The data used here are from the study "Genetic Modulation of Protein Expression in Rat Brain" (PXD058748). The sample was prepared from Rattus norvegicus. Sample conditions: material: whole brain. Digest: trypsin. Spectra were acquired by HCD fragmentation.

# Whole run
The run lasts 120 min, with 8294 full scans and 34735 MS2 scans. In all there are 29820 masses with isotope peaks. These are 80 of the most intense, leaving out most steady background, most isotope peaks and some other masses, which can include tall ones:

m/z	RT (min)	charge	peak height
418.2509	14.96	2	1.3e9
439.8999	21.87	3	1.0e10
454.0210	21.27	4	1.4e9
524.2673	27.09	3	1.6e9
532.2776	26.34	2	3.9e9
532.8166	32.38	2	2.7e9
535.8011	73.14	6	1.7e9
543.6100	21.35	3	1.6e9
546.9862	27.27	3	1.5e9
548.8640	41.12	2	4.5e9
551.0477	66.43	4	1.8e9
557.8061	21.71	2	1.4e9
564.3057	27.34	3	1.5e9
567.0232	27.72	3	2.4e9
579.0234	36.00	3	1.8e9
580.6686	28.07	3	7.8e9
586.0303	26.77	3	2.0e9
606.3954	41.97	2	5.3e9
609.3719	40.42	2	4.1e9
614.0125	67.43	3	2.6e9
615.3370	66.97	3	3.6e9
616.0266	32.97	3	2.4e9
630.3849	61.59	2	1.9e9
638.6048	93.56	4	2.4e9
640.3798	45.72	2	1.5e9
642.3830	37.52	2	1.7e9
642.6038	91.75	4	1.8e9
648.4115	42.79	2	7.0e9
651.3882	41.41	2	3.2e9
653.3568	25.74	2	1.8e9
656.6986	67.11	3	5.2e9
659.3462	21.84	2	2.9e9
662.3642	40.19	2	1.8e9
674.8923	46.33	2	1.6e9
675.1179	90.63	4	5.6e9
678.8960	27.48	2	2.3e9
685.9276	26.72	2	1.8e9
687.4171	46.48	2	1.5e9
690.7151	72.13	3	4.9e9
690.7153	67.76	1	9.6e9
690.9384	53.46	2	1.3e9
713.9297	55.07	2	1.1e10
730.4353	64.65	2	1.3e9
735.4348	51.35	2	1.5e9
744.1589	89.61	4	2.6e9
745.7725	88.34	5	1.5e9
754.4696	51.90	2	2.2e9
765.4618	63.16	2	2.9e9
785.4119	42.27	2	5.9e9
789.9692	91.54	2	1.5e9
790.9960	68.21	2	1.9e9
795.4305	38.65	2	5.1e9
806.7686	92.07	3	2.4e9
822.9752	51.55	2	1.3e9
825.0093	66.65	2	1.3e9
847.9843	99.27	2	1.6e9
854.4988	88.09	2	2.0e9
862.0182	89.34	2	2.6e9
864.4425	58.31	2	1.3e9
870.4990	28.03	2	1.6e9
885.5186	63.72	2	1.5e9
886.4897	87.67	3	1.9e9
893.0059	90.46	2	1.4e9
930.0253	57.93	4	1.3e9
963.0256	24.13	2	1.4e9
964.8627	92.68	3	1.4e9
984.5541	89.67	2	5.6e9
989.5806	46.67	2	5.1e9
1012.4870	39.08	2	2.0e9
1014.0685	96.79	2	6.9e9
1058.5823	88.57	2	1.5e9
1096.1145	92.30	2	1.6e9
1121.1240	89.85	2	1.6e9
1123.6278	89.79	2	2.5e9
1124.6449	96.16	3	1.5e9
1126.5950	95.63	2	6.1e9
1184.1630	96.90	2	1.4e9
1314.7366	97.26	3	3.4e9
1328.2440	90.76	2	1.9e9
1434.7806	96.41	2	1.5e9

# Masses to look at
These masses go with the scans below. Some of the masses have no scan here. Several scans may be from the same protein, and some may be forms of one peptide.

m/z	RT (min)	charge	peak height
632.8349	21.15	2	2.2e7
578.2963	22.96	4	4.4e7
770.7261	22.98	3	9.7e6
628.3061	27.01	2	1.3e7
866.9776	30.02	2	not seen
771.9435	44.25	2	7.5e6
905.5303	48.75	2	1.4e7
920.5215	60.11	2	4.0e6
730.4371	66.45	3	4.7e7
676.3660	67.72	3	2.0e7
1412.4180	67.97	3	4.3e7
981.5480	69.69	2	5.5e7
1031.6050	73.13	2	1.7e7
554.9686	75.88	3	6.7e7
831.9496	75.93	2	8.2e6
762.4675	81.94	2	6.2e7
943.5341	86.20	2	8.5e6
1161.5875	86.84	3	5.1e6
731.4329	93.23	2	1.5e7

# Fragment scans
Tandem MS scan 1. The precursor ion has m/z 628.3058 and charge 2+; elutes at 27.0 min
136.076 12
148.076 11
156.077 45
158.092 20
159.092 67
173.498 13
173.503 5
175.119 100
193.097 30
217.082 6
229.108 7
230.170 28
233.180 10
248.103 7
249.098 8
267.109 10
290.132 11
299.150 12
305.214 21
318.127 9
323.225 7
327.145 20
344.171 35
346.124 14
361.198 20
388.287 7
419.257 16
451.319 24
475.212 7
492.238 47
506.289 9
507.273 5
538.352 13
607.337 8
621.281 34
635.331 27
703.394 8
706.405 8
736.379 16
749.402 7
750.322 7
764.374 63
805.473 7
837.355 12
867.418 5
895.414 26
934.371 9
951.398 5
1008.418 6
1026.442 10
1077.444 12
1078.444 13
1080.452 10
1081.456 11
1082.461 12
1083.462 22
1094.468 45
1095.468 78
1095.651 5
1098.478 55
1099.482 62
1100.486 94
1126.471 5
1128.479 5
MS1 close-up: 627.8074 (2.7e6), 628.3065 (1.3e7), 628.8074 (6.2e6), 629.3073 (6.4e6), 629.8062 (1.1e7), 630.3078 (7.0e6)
Proposed sequence: [TMTpro]-NSEEMWR - secure
From: Exocyst complex component 8 (Exoc8, O54924)
Peak annotations: 175.119 is y1, 361.198 is y2, 492.238 is y3, 621.281 is y4, 750.322 is y5, 837.355 is y6, 419.257 is b1, 506.289 is b2, 635.331 is b3, 764.374 is b4, 895.414 is b5, 158.092 is y1-NH3, 344.171 is y2-NH3, 475.212 is y3-NH3, 607.337 is a3, 736.379 is a4, 867.418 is a5, 346.124 is SEE internal, 159.092 is imm. W, 305.214 is tag ion

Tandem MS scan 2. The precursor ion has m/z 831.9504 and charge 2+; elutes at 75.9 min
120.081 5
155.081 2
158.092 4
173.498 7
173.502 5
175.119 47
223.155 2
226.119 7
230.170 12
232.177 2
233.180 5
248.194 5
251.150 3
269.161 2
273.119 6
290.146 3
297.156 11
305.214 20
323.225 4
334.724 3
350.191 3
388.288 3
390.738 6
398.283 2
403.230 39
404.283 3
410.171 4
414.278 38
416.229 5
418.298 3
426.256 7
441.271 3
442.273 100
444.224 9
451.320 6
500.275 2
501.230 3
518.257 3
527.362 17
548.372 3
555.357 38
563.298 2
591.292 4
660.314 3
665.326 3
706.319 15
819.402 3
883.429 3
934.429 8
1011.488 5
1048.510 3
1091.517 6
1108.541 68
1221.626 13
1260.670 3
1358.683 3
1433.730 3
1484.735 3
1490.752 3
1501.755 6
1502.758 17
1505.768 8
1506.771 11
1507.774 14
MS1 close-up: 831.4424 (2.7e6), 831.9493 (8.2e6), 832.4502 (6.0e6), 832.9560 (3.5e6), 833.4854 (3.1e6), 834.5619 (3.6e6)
Proposed sequence: [TMTpro]-HIPGAAFFDIDR - secure
From: 3-mercaptopyruvate sulfurtransferase (Mpst, P97532)
Peak annotations: 175.119 is y1, 290.146 is y2, 403.230 is y3, 518.257 is y4, 665.326 is y5, 883.429 is y7, 1011.488 is y9, 1108.541 is y10, 1221.626 is y11, 442.273 is b1, 555.357 is b2, 426.256 is b6++, 1260.670 is b9, 158.092 is y1-NH3, 273.119 is y2-NH3, 501.230 is y4-NH3, 1091.517 is y10-NH3, 414.278 is a1, 527.362 is a2, 155.081 is PG internal, 226.119 is PGA internal, 297.156 is PGAA internal, 410.171 is FFD internal, 444.224 is PGAAF internal, 591.292 is PGAAFF internal, 120.081 is imm. F, 305.214 is tag ion

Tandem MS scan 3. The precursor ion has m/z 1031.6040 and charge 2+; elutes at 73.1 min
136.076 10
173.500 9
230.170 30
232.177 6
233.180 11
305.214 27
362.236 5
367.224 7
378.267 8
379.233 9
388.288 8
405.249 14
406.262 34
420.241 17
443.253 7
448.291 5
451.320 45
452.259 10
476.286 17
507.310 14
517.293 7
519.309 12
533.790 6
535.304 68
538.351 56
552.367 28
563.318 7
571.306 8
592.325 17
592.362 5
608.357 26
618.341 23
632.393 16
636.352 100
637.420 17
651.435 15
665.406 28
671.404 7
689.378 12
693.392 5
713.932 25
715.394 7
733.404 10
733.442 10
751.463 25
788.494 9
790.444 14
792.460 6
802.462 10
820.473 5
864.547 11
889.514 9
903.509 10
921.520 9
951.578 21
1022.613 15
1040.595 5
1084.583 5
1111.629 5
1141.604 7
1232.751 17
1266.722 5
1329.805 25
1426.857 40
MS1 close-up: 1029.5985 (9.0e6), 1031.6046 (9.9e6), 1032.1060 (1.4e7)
Proposed sequence: [TMTpro]-TETPPPLASLNVSK[TMTpro] - secure
From: Protein LSM12 homolog (Lsm12, A6HJG9)
Peak annotations: 451.320 is y1, 538.351 is y2, 637.420 is y3, 751.463 is y4, 864.547 is y5, 951.578 is y6, 1022.613 is y7, 1232.751 is y9, 1329.805 is y10, 665.406 is y10++, 1426.857 is y11, 713.932 is y11++, 406.262 is b1, 535.304 is b2, 636.352 is b3, 733.404 is b4, 1040.595 is b7, 1111.629 is b8, 517.293 is b2-H2O, 618.341 is b3-H2O, 715.394 is b4-H2O, 378.267 is a1, 507.310 is a2, 608.357 is a3, 379.233 is PPLA internal, 405.249 is PPPL internal, 476.286 is PPPLA internal, 563.318 is PPPLAS internal, 305.214 is tag ion
Further peaks fit a co-eluting peptide: [TMTpro]-DVLTSTYGATAETLSTSTTTHVTK[TMTpro], charge 3, m/z 1031.89; its peaks: 519.309 is b2, 552.367 is y2, 632.393 is b3, 651.435 is y3, 733.442 is b4, 788.494 is y4, 820.473 is b5, 921.520 is b6, 1084.583 is b7, 1141.604 is b8

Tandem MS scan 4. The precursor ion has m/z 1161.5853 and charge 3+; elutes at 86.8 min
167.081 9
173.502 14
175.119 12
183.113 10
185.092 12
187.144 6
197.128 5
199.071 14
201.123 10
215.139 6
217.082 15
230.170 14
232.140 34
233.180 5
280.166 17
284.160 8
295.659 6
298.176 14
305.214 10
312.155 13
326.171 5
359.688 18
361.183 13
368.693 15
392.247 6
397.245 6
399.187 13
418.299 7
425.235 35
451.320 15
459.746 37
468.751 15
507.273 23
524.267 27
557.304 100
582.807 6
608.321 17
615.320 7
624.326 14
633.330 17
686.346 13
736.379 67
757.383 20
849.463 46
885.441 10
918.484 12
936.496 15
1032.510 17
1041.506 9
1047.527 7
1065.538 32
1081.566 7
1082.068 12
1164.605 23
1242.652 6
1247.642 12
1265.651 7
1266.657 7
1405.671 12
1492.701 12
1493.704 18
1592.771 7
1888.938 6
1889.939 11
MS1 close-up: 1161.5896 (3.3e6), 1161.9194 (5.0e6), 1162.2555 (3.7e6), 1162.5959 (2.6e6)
Proposed sequence: [TMTpro]-SDTQLSEVTLSEPSIVSGTSQFQAEPVEGR - secure
From: Ankyrin 2 (Ank2, A0A0G2KAS9)
Peak annotations: 175.119 is y1, 232.140 is y2, 361.183 is y3, 557.304 is y5, 686.346 is y6, 757.383 is y7, 885.441 is y8, 1032.510 is y9, 1405.671 is y13, 1492.701 is y14, 1888.938 is y18, 392.247 is b1, 507.273 is b2, 608.321 is b3, 736.379 is b4, 849.463 is b5, 936.496 is b6, 1065.538 is b7, 1164.605 is b8, 1265.651 is b9, 918.484 is b6-H2O, 1047.527 is b7-H2O, 1247.642 is b9-H2O, 167.081 is PS-H2O internal, 183.113 is LS-H2O internal, 185.092 is PS internal, 187.144 is TL-CO internal, 197.128 is PV internal, 199.071 is DT-H2O internal, 201.123 is LS internal, 215.139 is TL internal, 217.082 is DT internal, 280.166 is PSI-H2O internal, 298.176 is PSI internal, 326.171 is EPV internal, 397.245 is PSIV internal, 305.214 is tag ion, 1266.657 is b9 M+1, 1493.704 is y14 M+1, 1889.939 is y18 M+1

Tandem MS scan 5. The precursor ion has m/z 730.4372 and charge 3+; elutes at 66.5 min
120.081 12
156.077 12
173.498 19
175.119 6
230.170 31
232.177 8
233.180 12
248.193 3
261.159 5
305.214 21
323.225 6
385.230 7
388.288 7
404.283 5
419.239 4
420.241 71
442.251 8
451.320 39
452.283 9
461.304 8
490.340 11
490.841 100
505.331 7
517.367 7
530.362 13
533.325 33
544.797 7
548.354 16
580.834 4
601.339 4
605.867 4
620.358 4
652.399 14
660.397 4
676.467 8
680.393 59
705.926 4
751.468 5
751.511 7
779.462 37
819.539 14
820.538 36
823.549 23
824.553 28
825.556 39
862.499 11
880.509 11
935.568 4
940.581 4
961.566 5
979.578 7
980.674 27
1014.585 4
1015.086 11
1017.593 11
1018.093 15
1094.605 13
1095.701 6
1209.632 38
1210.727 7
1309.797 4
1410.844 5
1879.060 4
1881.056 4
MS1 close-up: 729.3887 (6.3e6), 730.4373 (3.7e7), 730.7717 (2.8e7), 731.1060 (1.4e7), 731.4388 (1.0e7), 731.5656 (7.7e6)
Proposed sequence: [TMTpro]-DLFVTVDDPK[TMTpro]K[TMTpro] - secure
From: Sorting nexin-30 (Snx30, A0A0G2JUF2)
Peak annotations: 451.320 is y1, 980.674 is y3, 490.841 is y3++, 1095.701 is y4, 548.354 is y4++, 1210.727 is y5, 605.867 is y5++, 1309.797 is y6, 1410.844 is y7, 705.926 is y7++, 420.241 is b1, 533.325 is b2, 680.393 is b3, 779.462 is b4, 880.509 is b5, 979.578 is b6, 1094.605 is b7, 1209.632 is b8, 862.499 is b5-H2O, 961.566 is b6-H2O, 505.331 is a2, 652.399 is a3, 751.468 is a4, 261.159 is LF internal, 530.362 is PK[TMTpro] internal, 120.081 is imm. F, 305.214 is tag ion

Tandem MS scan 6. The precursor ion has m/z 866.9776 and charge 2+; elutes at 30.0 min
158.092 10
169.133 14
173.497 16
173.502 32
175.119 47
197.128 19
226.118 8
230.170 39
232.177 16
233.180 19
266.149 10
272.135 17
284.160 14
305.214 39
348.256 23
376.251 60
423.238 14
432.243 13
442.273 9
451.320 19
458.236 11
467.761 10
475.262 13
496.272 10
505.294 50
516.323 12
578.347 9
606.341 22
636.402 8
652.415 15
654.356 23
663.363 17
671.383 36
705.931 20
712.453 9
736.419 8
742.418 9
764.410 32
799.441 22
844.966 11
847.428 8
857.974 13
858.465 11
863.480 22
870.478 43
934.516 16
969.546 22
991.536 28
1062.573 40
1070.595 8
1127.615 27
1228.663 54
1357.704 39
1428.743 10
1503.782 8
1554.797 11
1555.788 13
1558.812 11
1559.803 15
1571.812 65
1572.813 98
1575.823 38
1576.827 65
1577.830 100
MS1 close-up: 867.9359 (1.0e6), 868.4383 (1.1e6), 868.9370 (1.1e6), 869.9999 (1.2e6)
Proposed sequence: [TMTpro]-AETGTVAGAPVSVNR - secure
From: Crystallin beta-gamma domain containing 3 (Crybg3, M0RDY6)
Peak annotations: 175.119 is y1, 475.262 is y4, 671.383 is y6, 742.418 is y7, 799.441 is y8, 870.478 is y9, 969.546 is y10, 1070.595 is y11, 1127.615 is y12, 1228.663 is y13, 1357.704 is y14, 376.251 is b1, 505.294 is b2, 606.341 is b3, 663.363 is b4, 764.410 is b5, 863.480 is b6, 934.516 is b7, 991.536 is b8, 1062.573 is b9, 158.092 is y1-NH3, 272.135 is y2-NH3, 458.236 is y4-NH3, 654.356 is y6-NH3, 348.256 is a1, 578.347 is a3, 736.419 is a5, 857.974 is precursor-H2O++, 858.465 is precursor-NH3++, 169.133 is PV-CO internal, 197.128 is PV internal, 226.118 is GAP internal, 266.149 is PVS-H2O internal, 284.160 is PVS internal, 305.214 is tag ion

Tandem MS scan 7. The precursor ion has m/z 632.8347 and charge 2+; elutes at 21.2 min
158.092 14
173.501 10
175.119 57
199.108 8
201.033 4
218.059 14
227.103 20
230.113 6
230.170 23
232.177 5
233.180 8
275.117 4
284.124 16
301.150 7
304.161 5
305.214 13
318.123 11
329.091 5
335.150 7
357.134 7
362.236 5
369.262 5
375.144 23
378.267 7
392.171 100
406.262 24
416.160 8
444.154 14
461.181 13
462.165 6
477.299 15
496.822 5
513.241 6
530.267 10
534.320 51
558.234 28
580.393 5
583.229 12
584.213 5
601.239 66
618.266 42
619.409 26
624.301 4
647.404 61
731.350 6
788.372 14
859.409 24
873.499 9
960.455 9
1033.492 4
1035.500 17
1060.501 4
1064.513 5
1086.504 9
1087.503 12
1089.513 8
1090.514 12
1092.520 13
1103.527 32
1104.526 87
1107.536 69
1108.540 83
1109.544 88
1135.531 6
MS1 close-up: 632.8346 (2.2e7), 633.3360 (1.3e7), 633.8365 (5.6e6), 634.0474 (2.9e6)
Proposed sequence: [TMTpro]-TAGLPEGC[Carbamidomethyl]R - secure
From: Ubiquitin carboxyl-terminal hydrolase 10 (Usp10, Q3KR59)
Peak annotations: 175.119 is y1, 335.150 is y2, 392.171 is y3, 618.266 is y5, 731.350 is y6, 788.372 is y7, 859.409 is y8, 406.262 is b1, 477.299 is b2, 534.320 is b3, 647.404 is b4, 873.499 is b6, 158.092 is y1-NH3, 318.123 is y2-NH3, 375.144 is y3-NH3, 601.239 is y5-NH3, 378.267 is a1, 619.409 is a4, 199.108 is PE-CO internal, 218.059 is GC[Carbamidomethyl] internal, 227.103 is PE internal, 284.124 is PEG internal, 444.154 is PEGC[Carbamidomethyl] internal, 305.214 is tag ion

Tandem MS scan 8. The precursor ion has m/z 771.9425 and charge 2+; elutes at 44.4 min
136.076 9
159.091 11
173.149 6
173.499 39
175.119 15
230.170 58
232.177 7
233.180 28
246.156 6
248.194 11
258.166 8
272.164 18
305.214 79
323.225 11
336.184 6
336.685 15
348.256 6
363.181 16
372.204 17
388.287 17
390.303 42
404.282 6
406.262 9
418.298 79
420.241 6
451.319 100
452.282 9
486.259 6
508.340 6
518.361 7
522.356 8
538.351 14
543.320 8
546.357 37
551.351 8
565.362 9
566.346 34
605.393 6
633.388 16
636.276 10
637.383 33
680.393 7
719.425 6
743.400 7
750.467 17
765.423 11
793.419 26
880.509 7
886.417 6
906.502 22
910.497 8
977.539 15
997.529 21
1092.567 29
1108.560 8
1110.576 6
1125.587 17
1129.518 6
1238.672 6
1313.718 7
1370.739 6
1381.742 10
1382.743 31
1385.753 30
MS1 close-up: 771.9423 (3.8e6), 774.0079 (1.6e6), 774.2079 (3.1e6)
Proposed sequence: [TMTpro]-LQSC[Carbamidomethyl]LADK[TMTpro] - secure
From: Tax1-binding protein 1 homolog (Tax1bp1, Q66HA4)
Peak annotations: 451.319 is y1, 566.346 is y2, 637.383 is y3, 750.467 is y4, 910.497 is y5, 997.529 is y6, 1125.587 is y7, 418.298 is b1, 546.357 is b2, 633.388 is b3, 793.419 is b4, 906.502 is b5, 977.539 is b6, 1092.567 is b7, 1108.560 is y7-NH3, 390.303 is a1, 518.361 is a2, 605.393 is a3, 765.423 is a4, 305.214 is tag ion

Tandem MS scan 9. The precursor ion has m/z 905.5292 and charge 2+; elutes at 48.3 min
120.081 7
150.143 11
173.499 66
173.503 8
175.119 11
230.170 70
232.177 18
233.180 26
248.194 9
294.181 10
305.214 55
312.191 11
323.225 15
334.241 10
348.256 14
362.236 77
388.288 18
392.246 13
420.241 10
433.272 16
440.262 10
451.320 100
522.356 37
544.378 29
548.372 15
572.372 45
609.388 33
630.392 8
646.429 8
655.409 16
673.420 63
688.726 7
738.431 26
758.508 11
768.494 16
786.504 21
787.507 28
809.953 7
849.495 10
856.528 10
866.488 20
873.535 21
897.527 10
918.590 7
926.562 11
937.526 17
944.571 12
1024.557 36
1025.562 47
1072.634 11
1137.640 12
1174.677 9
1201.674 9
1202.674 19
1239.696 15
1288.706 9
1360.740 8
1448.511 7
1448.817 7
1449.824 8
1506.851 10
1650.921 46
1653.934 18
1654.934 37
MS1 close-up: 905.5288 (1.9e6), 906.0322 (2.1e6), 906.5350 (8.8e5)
Proposed sequence: [TMTpro]-GPLTISAQESAK[TMTpro] - secure
From: Intersectin-1 (Itsn1, Q9WVE9)
Peak annotations: 451.320 is y1, 522.356 is y2, 609.388 is y3, 738.431 is y4, 866.488 is y5, 937.526 is y6, 1024.557 is y7, 1137.640 is y8, 1448.817 is y11, 362.236 is b1, 572.372 is b3, 673.420 is b4, 786.504 is b5, 873.535 is b6, 944.571 is b7, 1072.634 is b8, 1201.674 is b9, 1288.706 is b10, 655.409 is b4-H2O, 768.494 is b5-H2O, 926.562 is b7-H2O, 334.241 is a1, 544.378 is a3, 758.508 is a5, 294.181 is PLT-H2O internal, 312.191 is PLT internal, 305.214 is tag ion, 1449.824 is y11 M+1

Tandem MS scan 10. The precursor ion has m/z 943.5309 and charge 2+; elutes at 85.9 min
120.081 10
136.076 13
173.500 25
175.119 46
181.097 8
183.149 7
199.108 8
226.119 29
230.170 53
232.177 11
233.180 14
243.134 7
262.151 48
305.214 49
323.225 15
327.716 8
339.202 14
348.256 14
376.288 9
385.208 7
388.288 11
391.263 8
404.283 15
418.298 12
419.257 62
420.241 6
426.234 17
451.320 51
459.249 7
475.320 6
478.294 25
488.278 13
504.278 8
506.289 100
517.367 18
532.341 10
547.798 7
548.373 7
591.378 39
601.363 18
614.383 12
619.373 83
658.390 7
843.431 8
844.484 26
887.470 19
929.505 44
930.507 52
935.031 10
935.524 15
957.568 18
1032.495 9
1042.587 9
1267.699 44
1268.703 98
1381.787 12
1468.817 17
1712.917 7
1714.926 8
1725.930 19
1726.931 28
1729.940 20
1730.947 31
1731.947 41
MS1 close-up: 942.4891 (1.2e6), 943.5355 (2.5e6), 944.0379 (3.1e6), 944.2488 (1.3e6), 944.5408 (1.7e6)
Proposed sequence: [TMTpro]-NSLPQIPTLNLESR - probable
From: Protein-tyrosine kinase 2-beta (Ptk2b, P70600)
Peak annotations: 175.119 is y1, 262.151 is y2, 504.278 is y4, 929.505 is y8, 1042.587 is y9, 1267.699 is y11, 419.257 is b1, 506.289 is b2, 619.373 is b3, 844.484 is b5, 957.568 is b6, 488.278 is b2-H2O, 601.363 is b3-H2O, 391.263 is a1, 478.294 is a2, 591.378 is a3, 935.031 is precursor-NH3++, 181.097 is PT-H2O internal, 199.108 is PT internal, 226.119 is PQ internal, 243.134 is LE internal, 339.202 is LPQ internal, 426.234 is SLPQ internal, 305.214 is tag ion, 930.507 is y8 M+1

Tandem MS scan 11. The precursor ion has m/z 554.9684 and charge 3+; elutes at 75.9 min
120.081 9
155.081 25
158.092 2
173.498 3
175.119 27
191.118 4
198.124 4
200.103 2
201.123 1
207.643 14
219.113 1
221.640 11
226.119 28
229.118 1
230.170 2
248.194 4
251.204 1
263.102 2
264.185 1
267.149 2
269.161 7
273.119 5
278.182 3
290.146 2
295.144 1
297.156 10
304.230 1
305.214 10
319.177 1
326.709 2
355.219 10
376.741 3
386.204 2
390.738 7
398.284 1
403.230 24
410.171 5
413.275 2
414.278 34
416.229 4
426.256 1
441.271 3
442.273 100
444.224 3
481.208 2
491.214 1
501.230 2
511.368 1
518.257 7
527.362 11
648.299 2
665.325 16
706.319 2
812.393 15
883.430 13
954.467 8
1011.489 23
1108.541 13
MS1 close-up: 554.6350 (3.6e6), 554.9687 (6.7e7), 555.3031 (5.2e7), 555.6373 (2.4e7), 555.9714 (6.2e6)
Same neutral mass as scan 2, in a different charge state and at about the same time. Recurring here: scan 2's y1, y2, y3, y4, y5, y7, y9 and y10.
Proposed sequence: [TMTpro]-HIPGAAFFDIDR - secure
From: 3-mercaptopyruvate sulfurtransferase (Mpst, P97532)
Peak annotations: 175.119 is y1, 290.146 is y2, 403.230 is y3, 518.257 is y4, 665.325 is y5, 812.393 is y6, 883.430 is y7, 954.467 is y8, 1011.489 is y9, 1108.541 is y10, 442.273 is b1, 221.640 is b1++, 278.182 is b2++, 326.709 is b3++, 355.219 is b4++, 390.738 is b5++, 426.256 is b6++, 158.092 is y1-NH3, 273.119 is y2-NH3, 386.204 is y3-NH3, 501.230 is y4-NH3, 648.299 is y5-NH3, 414.278 is a1, 527.362 is a2, 155.081 is PG internal, 191.118 is AF-CO internal, 200.103 is GAA internal, 201.123 is DI-CO internal, 219.113 is AF internal, 226.119 is PGA internal, 229.118 is DI internal, 263.102 is FD internal, 267.149 is FF-CO internal, 295.144 is FF internal, 297.156 is PGAA internal, 410.171 is FFD internal, 444.224 is PGAAF internal, 481.208 is AFFD internal, 491.214 is FDID internal, 120.081 is imm. F, 305.214 is tag ion

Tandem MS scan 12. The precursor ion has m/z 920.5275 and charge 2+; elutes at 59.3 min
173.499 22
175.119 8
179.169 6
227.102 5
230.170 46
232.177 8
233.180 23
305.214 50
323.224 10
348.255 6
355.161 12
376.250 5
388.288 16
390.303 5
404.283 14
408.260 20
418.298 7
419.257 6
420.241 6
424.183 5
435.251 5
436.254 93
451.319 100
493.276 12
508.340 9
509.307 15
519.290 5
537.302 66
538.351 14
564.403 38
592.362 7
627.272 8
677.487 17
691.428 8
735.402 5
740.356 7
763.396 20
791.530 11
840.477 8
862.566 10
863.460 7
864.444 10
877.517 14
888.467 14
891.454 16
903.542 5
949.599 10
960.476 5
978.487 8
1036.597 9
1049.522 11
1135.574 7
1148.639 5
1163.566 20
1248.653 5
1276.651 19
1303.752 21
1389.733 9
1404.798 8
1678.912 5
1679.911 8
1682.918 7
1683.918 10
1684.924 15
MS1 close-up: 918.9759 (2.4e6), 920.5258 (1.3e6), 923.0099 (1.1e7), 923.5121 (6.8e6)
Proposed sequence: [TMTpro]-MTPEQSANLLK[TMTpro] - secure
From: Leucine carboxyl methyltransferase 1 (Lcmt1, Q6P4Z6)
Peak annotations: 451.319 is y1, 564.403 is y2, 677.487 is y3, 791.530 is y4, 862.566 is y5, 949.599 is y6, 1303.752 is y9, 1404.798 is y10, 436.254 is b1, 537.302 is b2, 763.396 is b4, 891.454 is b5, 978.487 is b6, 1049.522 is b7, 1163.566 is b8, 1276.651 is b9, 1389.733 is b10, 519.290 is b2-H2O, 960.476 is b6-H2O, 408.260 is a1, 509.307 is a2, 735.402 is a4, 863.460 is a5, 1135.574 is a8, 1248.653 is a9, 227.102 is PE internal, 355.161 is PEQ internal, 627.272 is PEQSAN internal, 305.214 is tag ion

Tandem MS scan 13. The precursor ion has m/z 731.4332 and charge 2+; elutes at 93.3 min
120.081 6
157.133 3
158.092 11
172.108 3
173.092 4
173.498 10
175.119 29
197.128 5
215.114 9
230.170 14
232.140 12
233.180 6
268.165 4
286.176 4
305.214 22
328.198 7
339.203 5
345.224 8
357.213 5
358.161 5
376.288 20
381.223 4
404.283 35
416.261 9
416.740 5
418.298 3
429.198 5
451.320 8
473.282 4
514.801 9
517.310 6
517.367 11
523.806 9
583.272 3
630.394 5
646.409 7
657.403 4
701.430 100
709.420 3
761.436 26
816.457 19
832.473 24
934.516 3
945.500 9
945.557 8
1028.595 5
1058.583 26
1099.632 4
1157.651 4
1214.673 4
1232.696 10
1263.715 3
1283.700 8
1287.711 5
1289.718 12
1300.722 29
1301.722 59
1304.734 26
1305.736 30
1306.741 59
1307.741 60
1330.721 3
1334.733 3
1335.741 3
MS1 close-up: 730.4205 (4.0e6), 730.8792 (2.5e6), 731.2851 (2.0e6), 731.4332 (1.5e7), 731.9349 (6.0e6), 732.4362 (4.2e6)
Proposed sequence: [TMTpro]-VLEDALTAIGR - secure
From: Death domain-containing membrane protein NRADD (Nradd, Q8K5A9)
Peak annotations: 175.119 is y1, 232.140 is y2, 345.224 is y3, 416.261 is y4, 517.310 is y5, 630.394 is y6, 701.430 is y7, 816.457 is y8, 945.500 is y9, 1058.583 is y10, 404.283 is b1, 517.367 is b2, 646.409 is b3, 761.436 is b4, 832.473 is b5, 945.557 is b6, 158.092 is y1-NH3, 215.114 is y2-NH3, 328.198 is y3-NH3, 1028.595 is b7-H2O, 1099.632 is b8-H2O, 376.288 is a1, 173.092 is TA internal, 268.165 is ALT-H2O internal, 286.176 is ALT internal, 357.213 is ALTA internal, 358.161 is LED internal, 429.198 is LEDA internal, 305.214 is tag ion

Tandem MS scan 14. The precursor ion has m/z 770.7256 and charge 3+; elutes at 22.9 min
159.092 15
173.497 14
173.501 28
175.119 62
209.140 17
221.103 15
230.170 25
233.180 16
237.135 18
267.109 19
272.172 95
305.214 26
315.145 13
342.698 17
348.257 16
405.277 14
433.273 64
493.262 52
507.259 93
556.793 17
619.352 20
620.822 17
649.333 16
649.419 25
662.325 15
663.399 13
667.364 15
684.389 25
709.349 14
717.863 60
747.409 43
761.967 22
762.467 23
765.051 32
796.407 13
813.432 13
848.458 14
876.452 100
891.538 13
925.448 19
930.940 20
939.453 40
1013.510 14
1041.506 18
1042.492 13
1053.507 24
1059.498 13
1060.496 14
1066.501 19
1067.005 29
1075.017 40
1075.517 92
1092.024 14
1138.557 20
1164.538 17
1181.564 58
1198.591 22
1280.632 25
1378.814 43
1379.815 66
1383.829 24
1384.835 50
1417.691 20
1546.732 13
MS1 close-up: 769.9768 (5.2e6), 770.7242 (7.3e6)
Proposed sequence: [TMTpro]-QWQEHVQQEEQQRPR - secure
From: Intersectin-1 (Itsn1, Q9WVE9)
Peak annotations: 175.119 is y1, 272.172 is y2, 684.389 is y5, 342.698 is y5++, 813.432 is y6, 1198.591 is y9, 649.333 is y10++, 717.863 is y11++, 939.453 is y14++, 433.273 is b1, 619.352 is b2, 747.409 is b3, 876.452 is b4, 1013.510 is b5, 507.259 is b5++, 556.793 is b6++, 620.822 is b7++, 667.364 is y5-NH3, 796.407 is y6-NH3, 925.448 is y7-NH3, 1053.507 is y8-NH3, 1181.564 is y9-NH3, 1280.632 is y10-NH3, 1417.691 is y11-NH3, 709.349 is y11-NH3++, 1546.732 is y12-NH3, 930.940 is y14-NH3++, 405.277 is a1, 848.458 is a4, 765.051 is precursor-NH3+++, 209.140 is HV-CO internal, 237.135 is HV internal, 267.109 is EH internal, 315.145 is WQ internal, 159.092 is imm. W, 305.214 is tag ion

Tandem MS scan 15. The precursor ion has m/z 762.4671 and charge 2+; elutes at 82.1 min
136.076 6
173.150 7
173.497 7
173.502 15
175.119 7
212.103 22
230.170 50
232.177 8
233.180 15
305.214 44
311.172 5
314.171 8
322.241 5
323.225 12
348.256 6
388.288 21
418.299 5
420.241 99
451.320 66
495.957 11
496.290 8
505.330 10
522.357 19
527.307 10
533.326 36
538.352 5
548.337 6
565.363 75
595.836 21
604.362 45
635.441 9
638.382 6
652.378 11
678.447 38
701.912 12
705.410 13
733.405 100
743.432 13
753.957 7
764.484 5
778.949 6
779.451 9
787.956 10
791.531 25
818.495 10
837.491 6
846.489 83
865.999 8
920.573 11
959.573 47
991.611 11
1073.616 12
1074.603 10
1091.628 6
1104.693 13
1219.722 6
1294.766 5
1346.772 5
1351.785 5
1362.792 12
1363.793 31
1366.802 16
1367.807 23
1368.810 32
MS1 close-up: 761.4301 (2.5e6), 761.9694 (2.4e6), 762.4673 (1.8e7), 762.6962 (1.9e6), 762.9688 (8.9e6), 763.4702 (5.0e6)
Proposed sequence: [TMTpro]-DLAELINK[TMTpro] - secure
From: Protein-tyrosine kinase 2-beta (Ptk2b, P70600)
Peak annotations: 451.320 is y1, 565.363 is y2, 678.447 is y3, 791.531 is y4, 920.573 is y5, 991.611 is y6, 1104.693 is y7, 420.241 is b1, 533.326 is b2, 604.362 is b3, 733.405 is b4, 846.489 is b5, 959.573 is b6, 1073.616 is b7, 548.337 is y2-NH3, 505.330 is a2, 705.410 is a4, 818.495 is a5, 753.957 is precursor-NH3++, 314.171 is LAE internal, 305.214 is tag ion

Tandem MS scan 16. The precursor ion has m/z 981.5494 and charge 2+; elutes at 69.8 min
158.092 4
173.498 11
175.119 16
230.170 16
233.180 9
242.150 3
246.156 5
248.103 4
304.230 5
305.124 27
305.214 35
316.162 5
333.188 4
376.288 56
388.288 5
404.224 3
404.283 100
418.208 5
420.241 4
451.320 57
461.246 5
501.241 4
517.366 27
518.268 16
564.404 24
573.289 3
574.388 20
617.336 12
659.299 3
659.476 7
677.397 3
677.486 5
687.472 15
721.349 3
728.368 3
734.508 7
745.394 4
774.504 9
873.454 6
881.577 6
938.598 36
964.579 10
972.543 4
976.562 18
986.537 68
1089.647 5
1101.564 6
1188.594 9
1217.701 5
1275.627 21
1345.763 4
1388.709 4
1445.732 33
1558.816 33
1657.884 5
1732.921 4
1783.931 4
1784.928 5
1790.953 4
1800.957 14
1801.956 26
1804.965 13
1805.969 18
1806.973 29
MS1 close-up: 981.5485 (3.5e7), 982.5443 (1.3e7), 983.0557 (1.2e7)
Proposed sequence: [TMTpro]-VIGLSSDLQQVGGASAR - secure
From: Eukaryotic translation initiation factor 3 subunit F (Eif3f, D4AC36)
Peak annotations: 175.119 is y1, 246.156 is y2, 333.188 is y3, 404.224 is y4, 461.246 is y5, 518.268 is y6, 617.336 is y7, 745.394 is y8, 873.454 is y9, 986.537 is y10, 1101.564 is y11, 1188.594 is y12, 1275.627 is y13, 1388.709 is y14, 1445.732 is y15, 1558.816 is y16, 404.283 is b1, 517.366 is b2, 574.388 is b3, 687.472 is b4, 774.504 is b5, 976.562 is b7, 1089.647 is b8, 1217.701 is b9, 1345.763 is b10, 158.092 is y1-NH3, 316.162 is y3-NH3, 501.241 is y6-NH3, 728.368 is y8-NH3, 376.288 is a1, 659.476 is a4, 972.543 is precursor-H2O++, 242.150 is LQ internal, 305.214 is tag ion

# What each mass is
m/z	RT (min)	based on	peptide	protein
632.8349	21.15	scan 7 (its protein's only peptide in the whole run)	[TMTpro]-TAGLPEGC[Carbamidomethyl]R	Usp10 (rests on one peptide)
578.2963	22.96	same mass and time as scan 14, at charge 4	[TMTpro]-QWQEHVQQEEQQRPR	Itsn1
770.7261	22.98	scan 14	[TMTpro]-QWQEHVQQEEQQRPR	Itsn1
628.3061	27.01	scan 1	[TMTpro]-NSEEMWR	Exoc8
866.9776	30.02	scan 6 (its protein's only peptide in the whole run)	[TMTpro]-AETGTVAGAPVSVNR	Crybg3 (rests on one peptide)
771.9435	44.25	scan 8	[TMTpro]-LQSC[Carbamidomethyl]LADK[TMTpro]	Tax1bp1
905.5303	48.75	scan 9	[TMTpro]-GPLTISAQESAK[TMTpro]	Itsn1
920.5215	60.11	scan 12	[TMTpro]-MTPEQSANLLK[TMTpro]	Lcmt1
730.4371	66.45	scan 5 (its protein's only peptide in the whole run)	[TMTpro]-DLFVTVDDPK[TMTpro]K[TMTpro]	Snx30 (rests on one peptide)
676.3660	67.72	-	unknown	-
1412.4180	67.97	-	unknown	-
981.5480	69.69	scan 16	[TMTpro]-VIGLSSDLQQVGGASAR	Eif3f
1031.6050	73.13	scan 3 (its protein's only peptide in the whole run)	[TMTpro]-TETPPPLASLNVSK[TMTpro]	Lsm12 (rests on one peptide)
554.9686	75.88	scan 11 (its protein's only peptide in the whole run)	[TMTpro]-HIPGAAFFDIDR	Mpst (rests on one peptide)
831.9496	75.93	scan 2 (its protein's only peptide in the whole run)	[TMTpro]-HIPGAAFFDIDR	Mpst (rests on one peptide)
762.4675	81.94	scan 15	[TMTpro]-DLAELINK[TMTpro]	Ptk2b
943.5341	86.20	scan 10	[TMTpro]-NSLPQIPTLNLESR	Ptk2b
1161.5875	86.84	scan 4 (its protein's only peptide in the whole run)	[TMTpro]-SDTQLSEVTLSEPSIVSGTSQFQAEPVEGR	Ank2 (rests on one peptide)
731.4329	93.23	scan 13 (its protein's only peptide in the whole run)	[TMTpro]-VLEDALTAIGR	Nradd (rests on one peptide)

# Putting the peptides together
- Scans 9 and 14: 2 peptides of Intersectin-1 (Itsn1, Q9WVE9). These scans cover residues 658-672 and 727-738 of its 1713 residues.
- Scans 10 and 15: 2 peptides of Protein-tyrosine kinase 2-beta (Ptk2b, P70600). These scans cover residues 374-387 and 949-956 of its 1009 residues.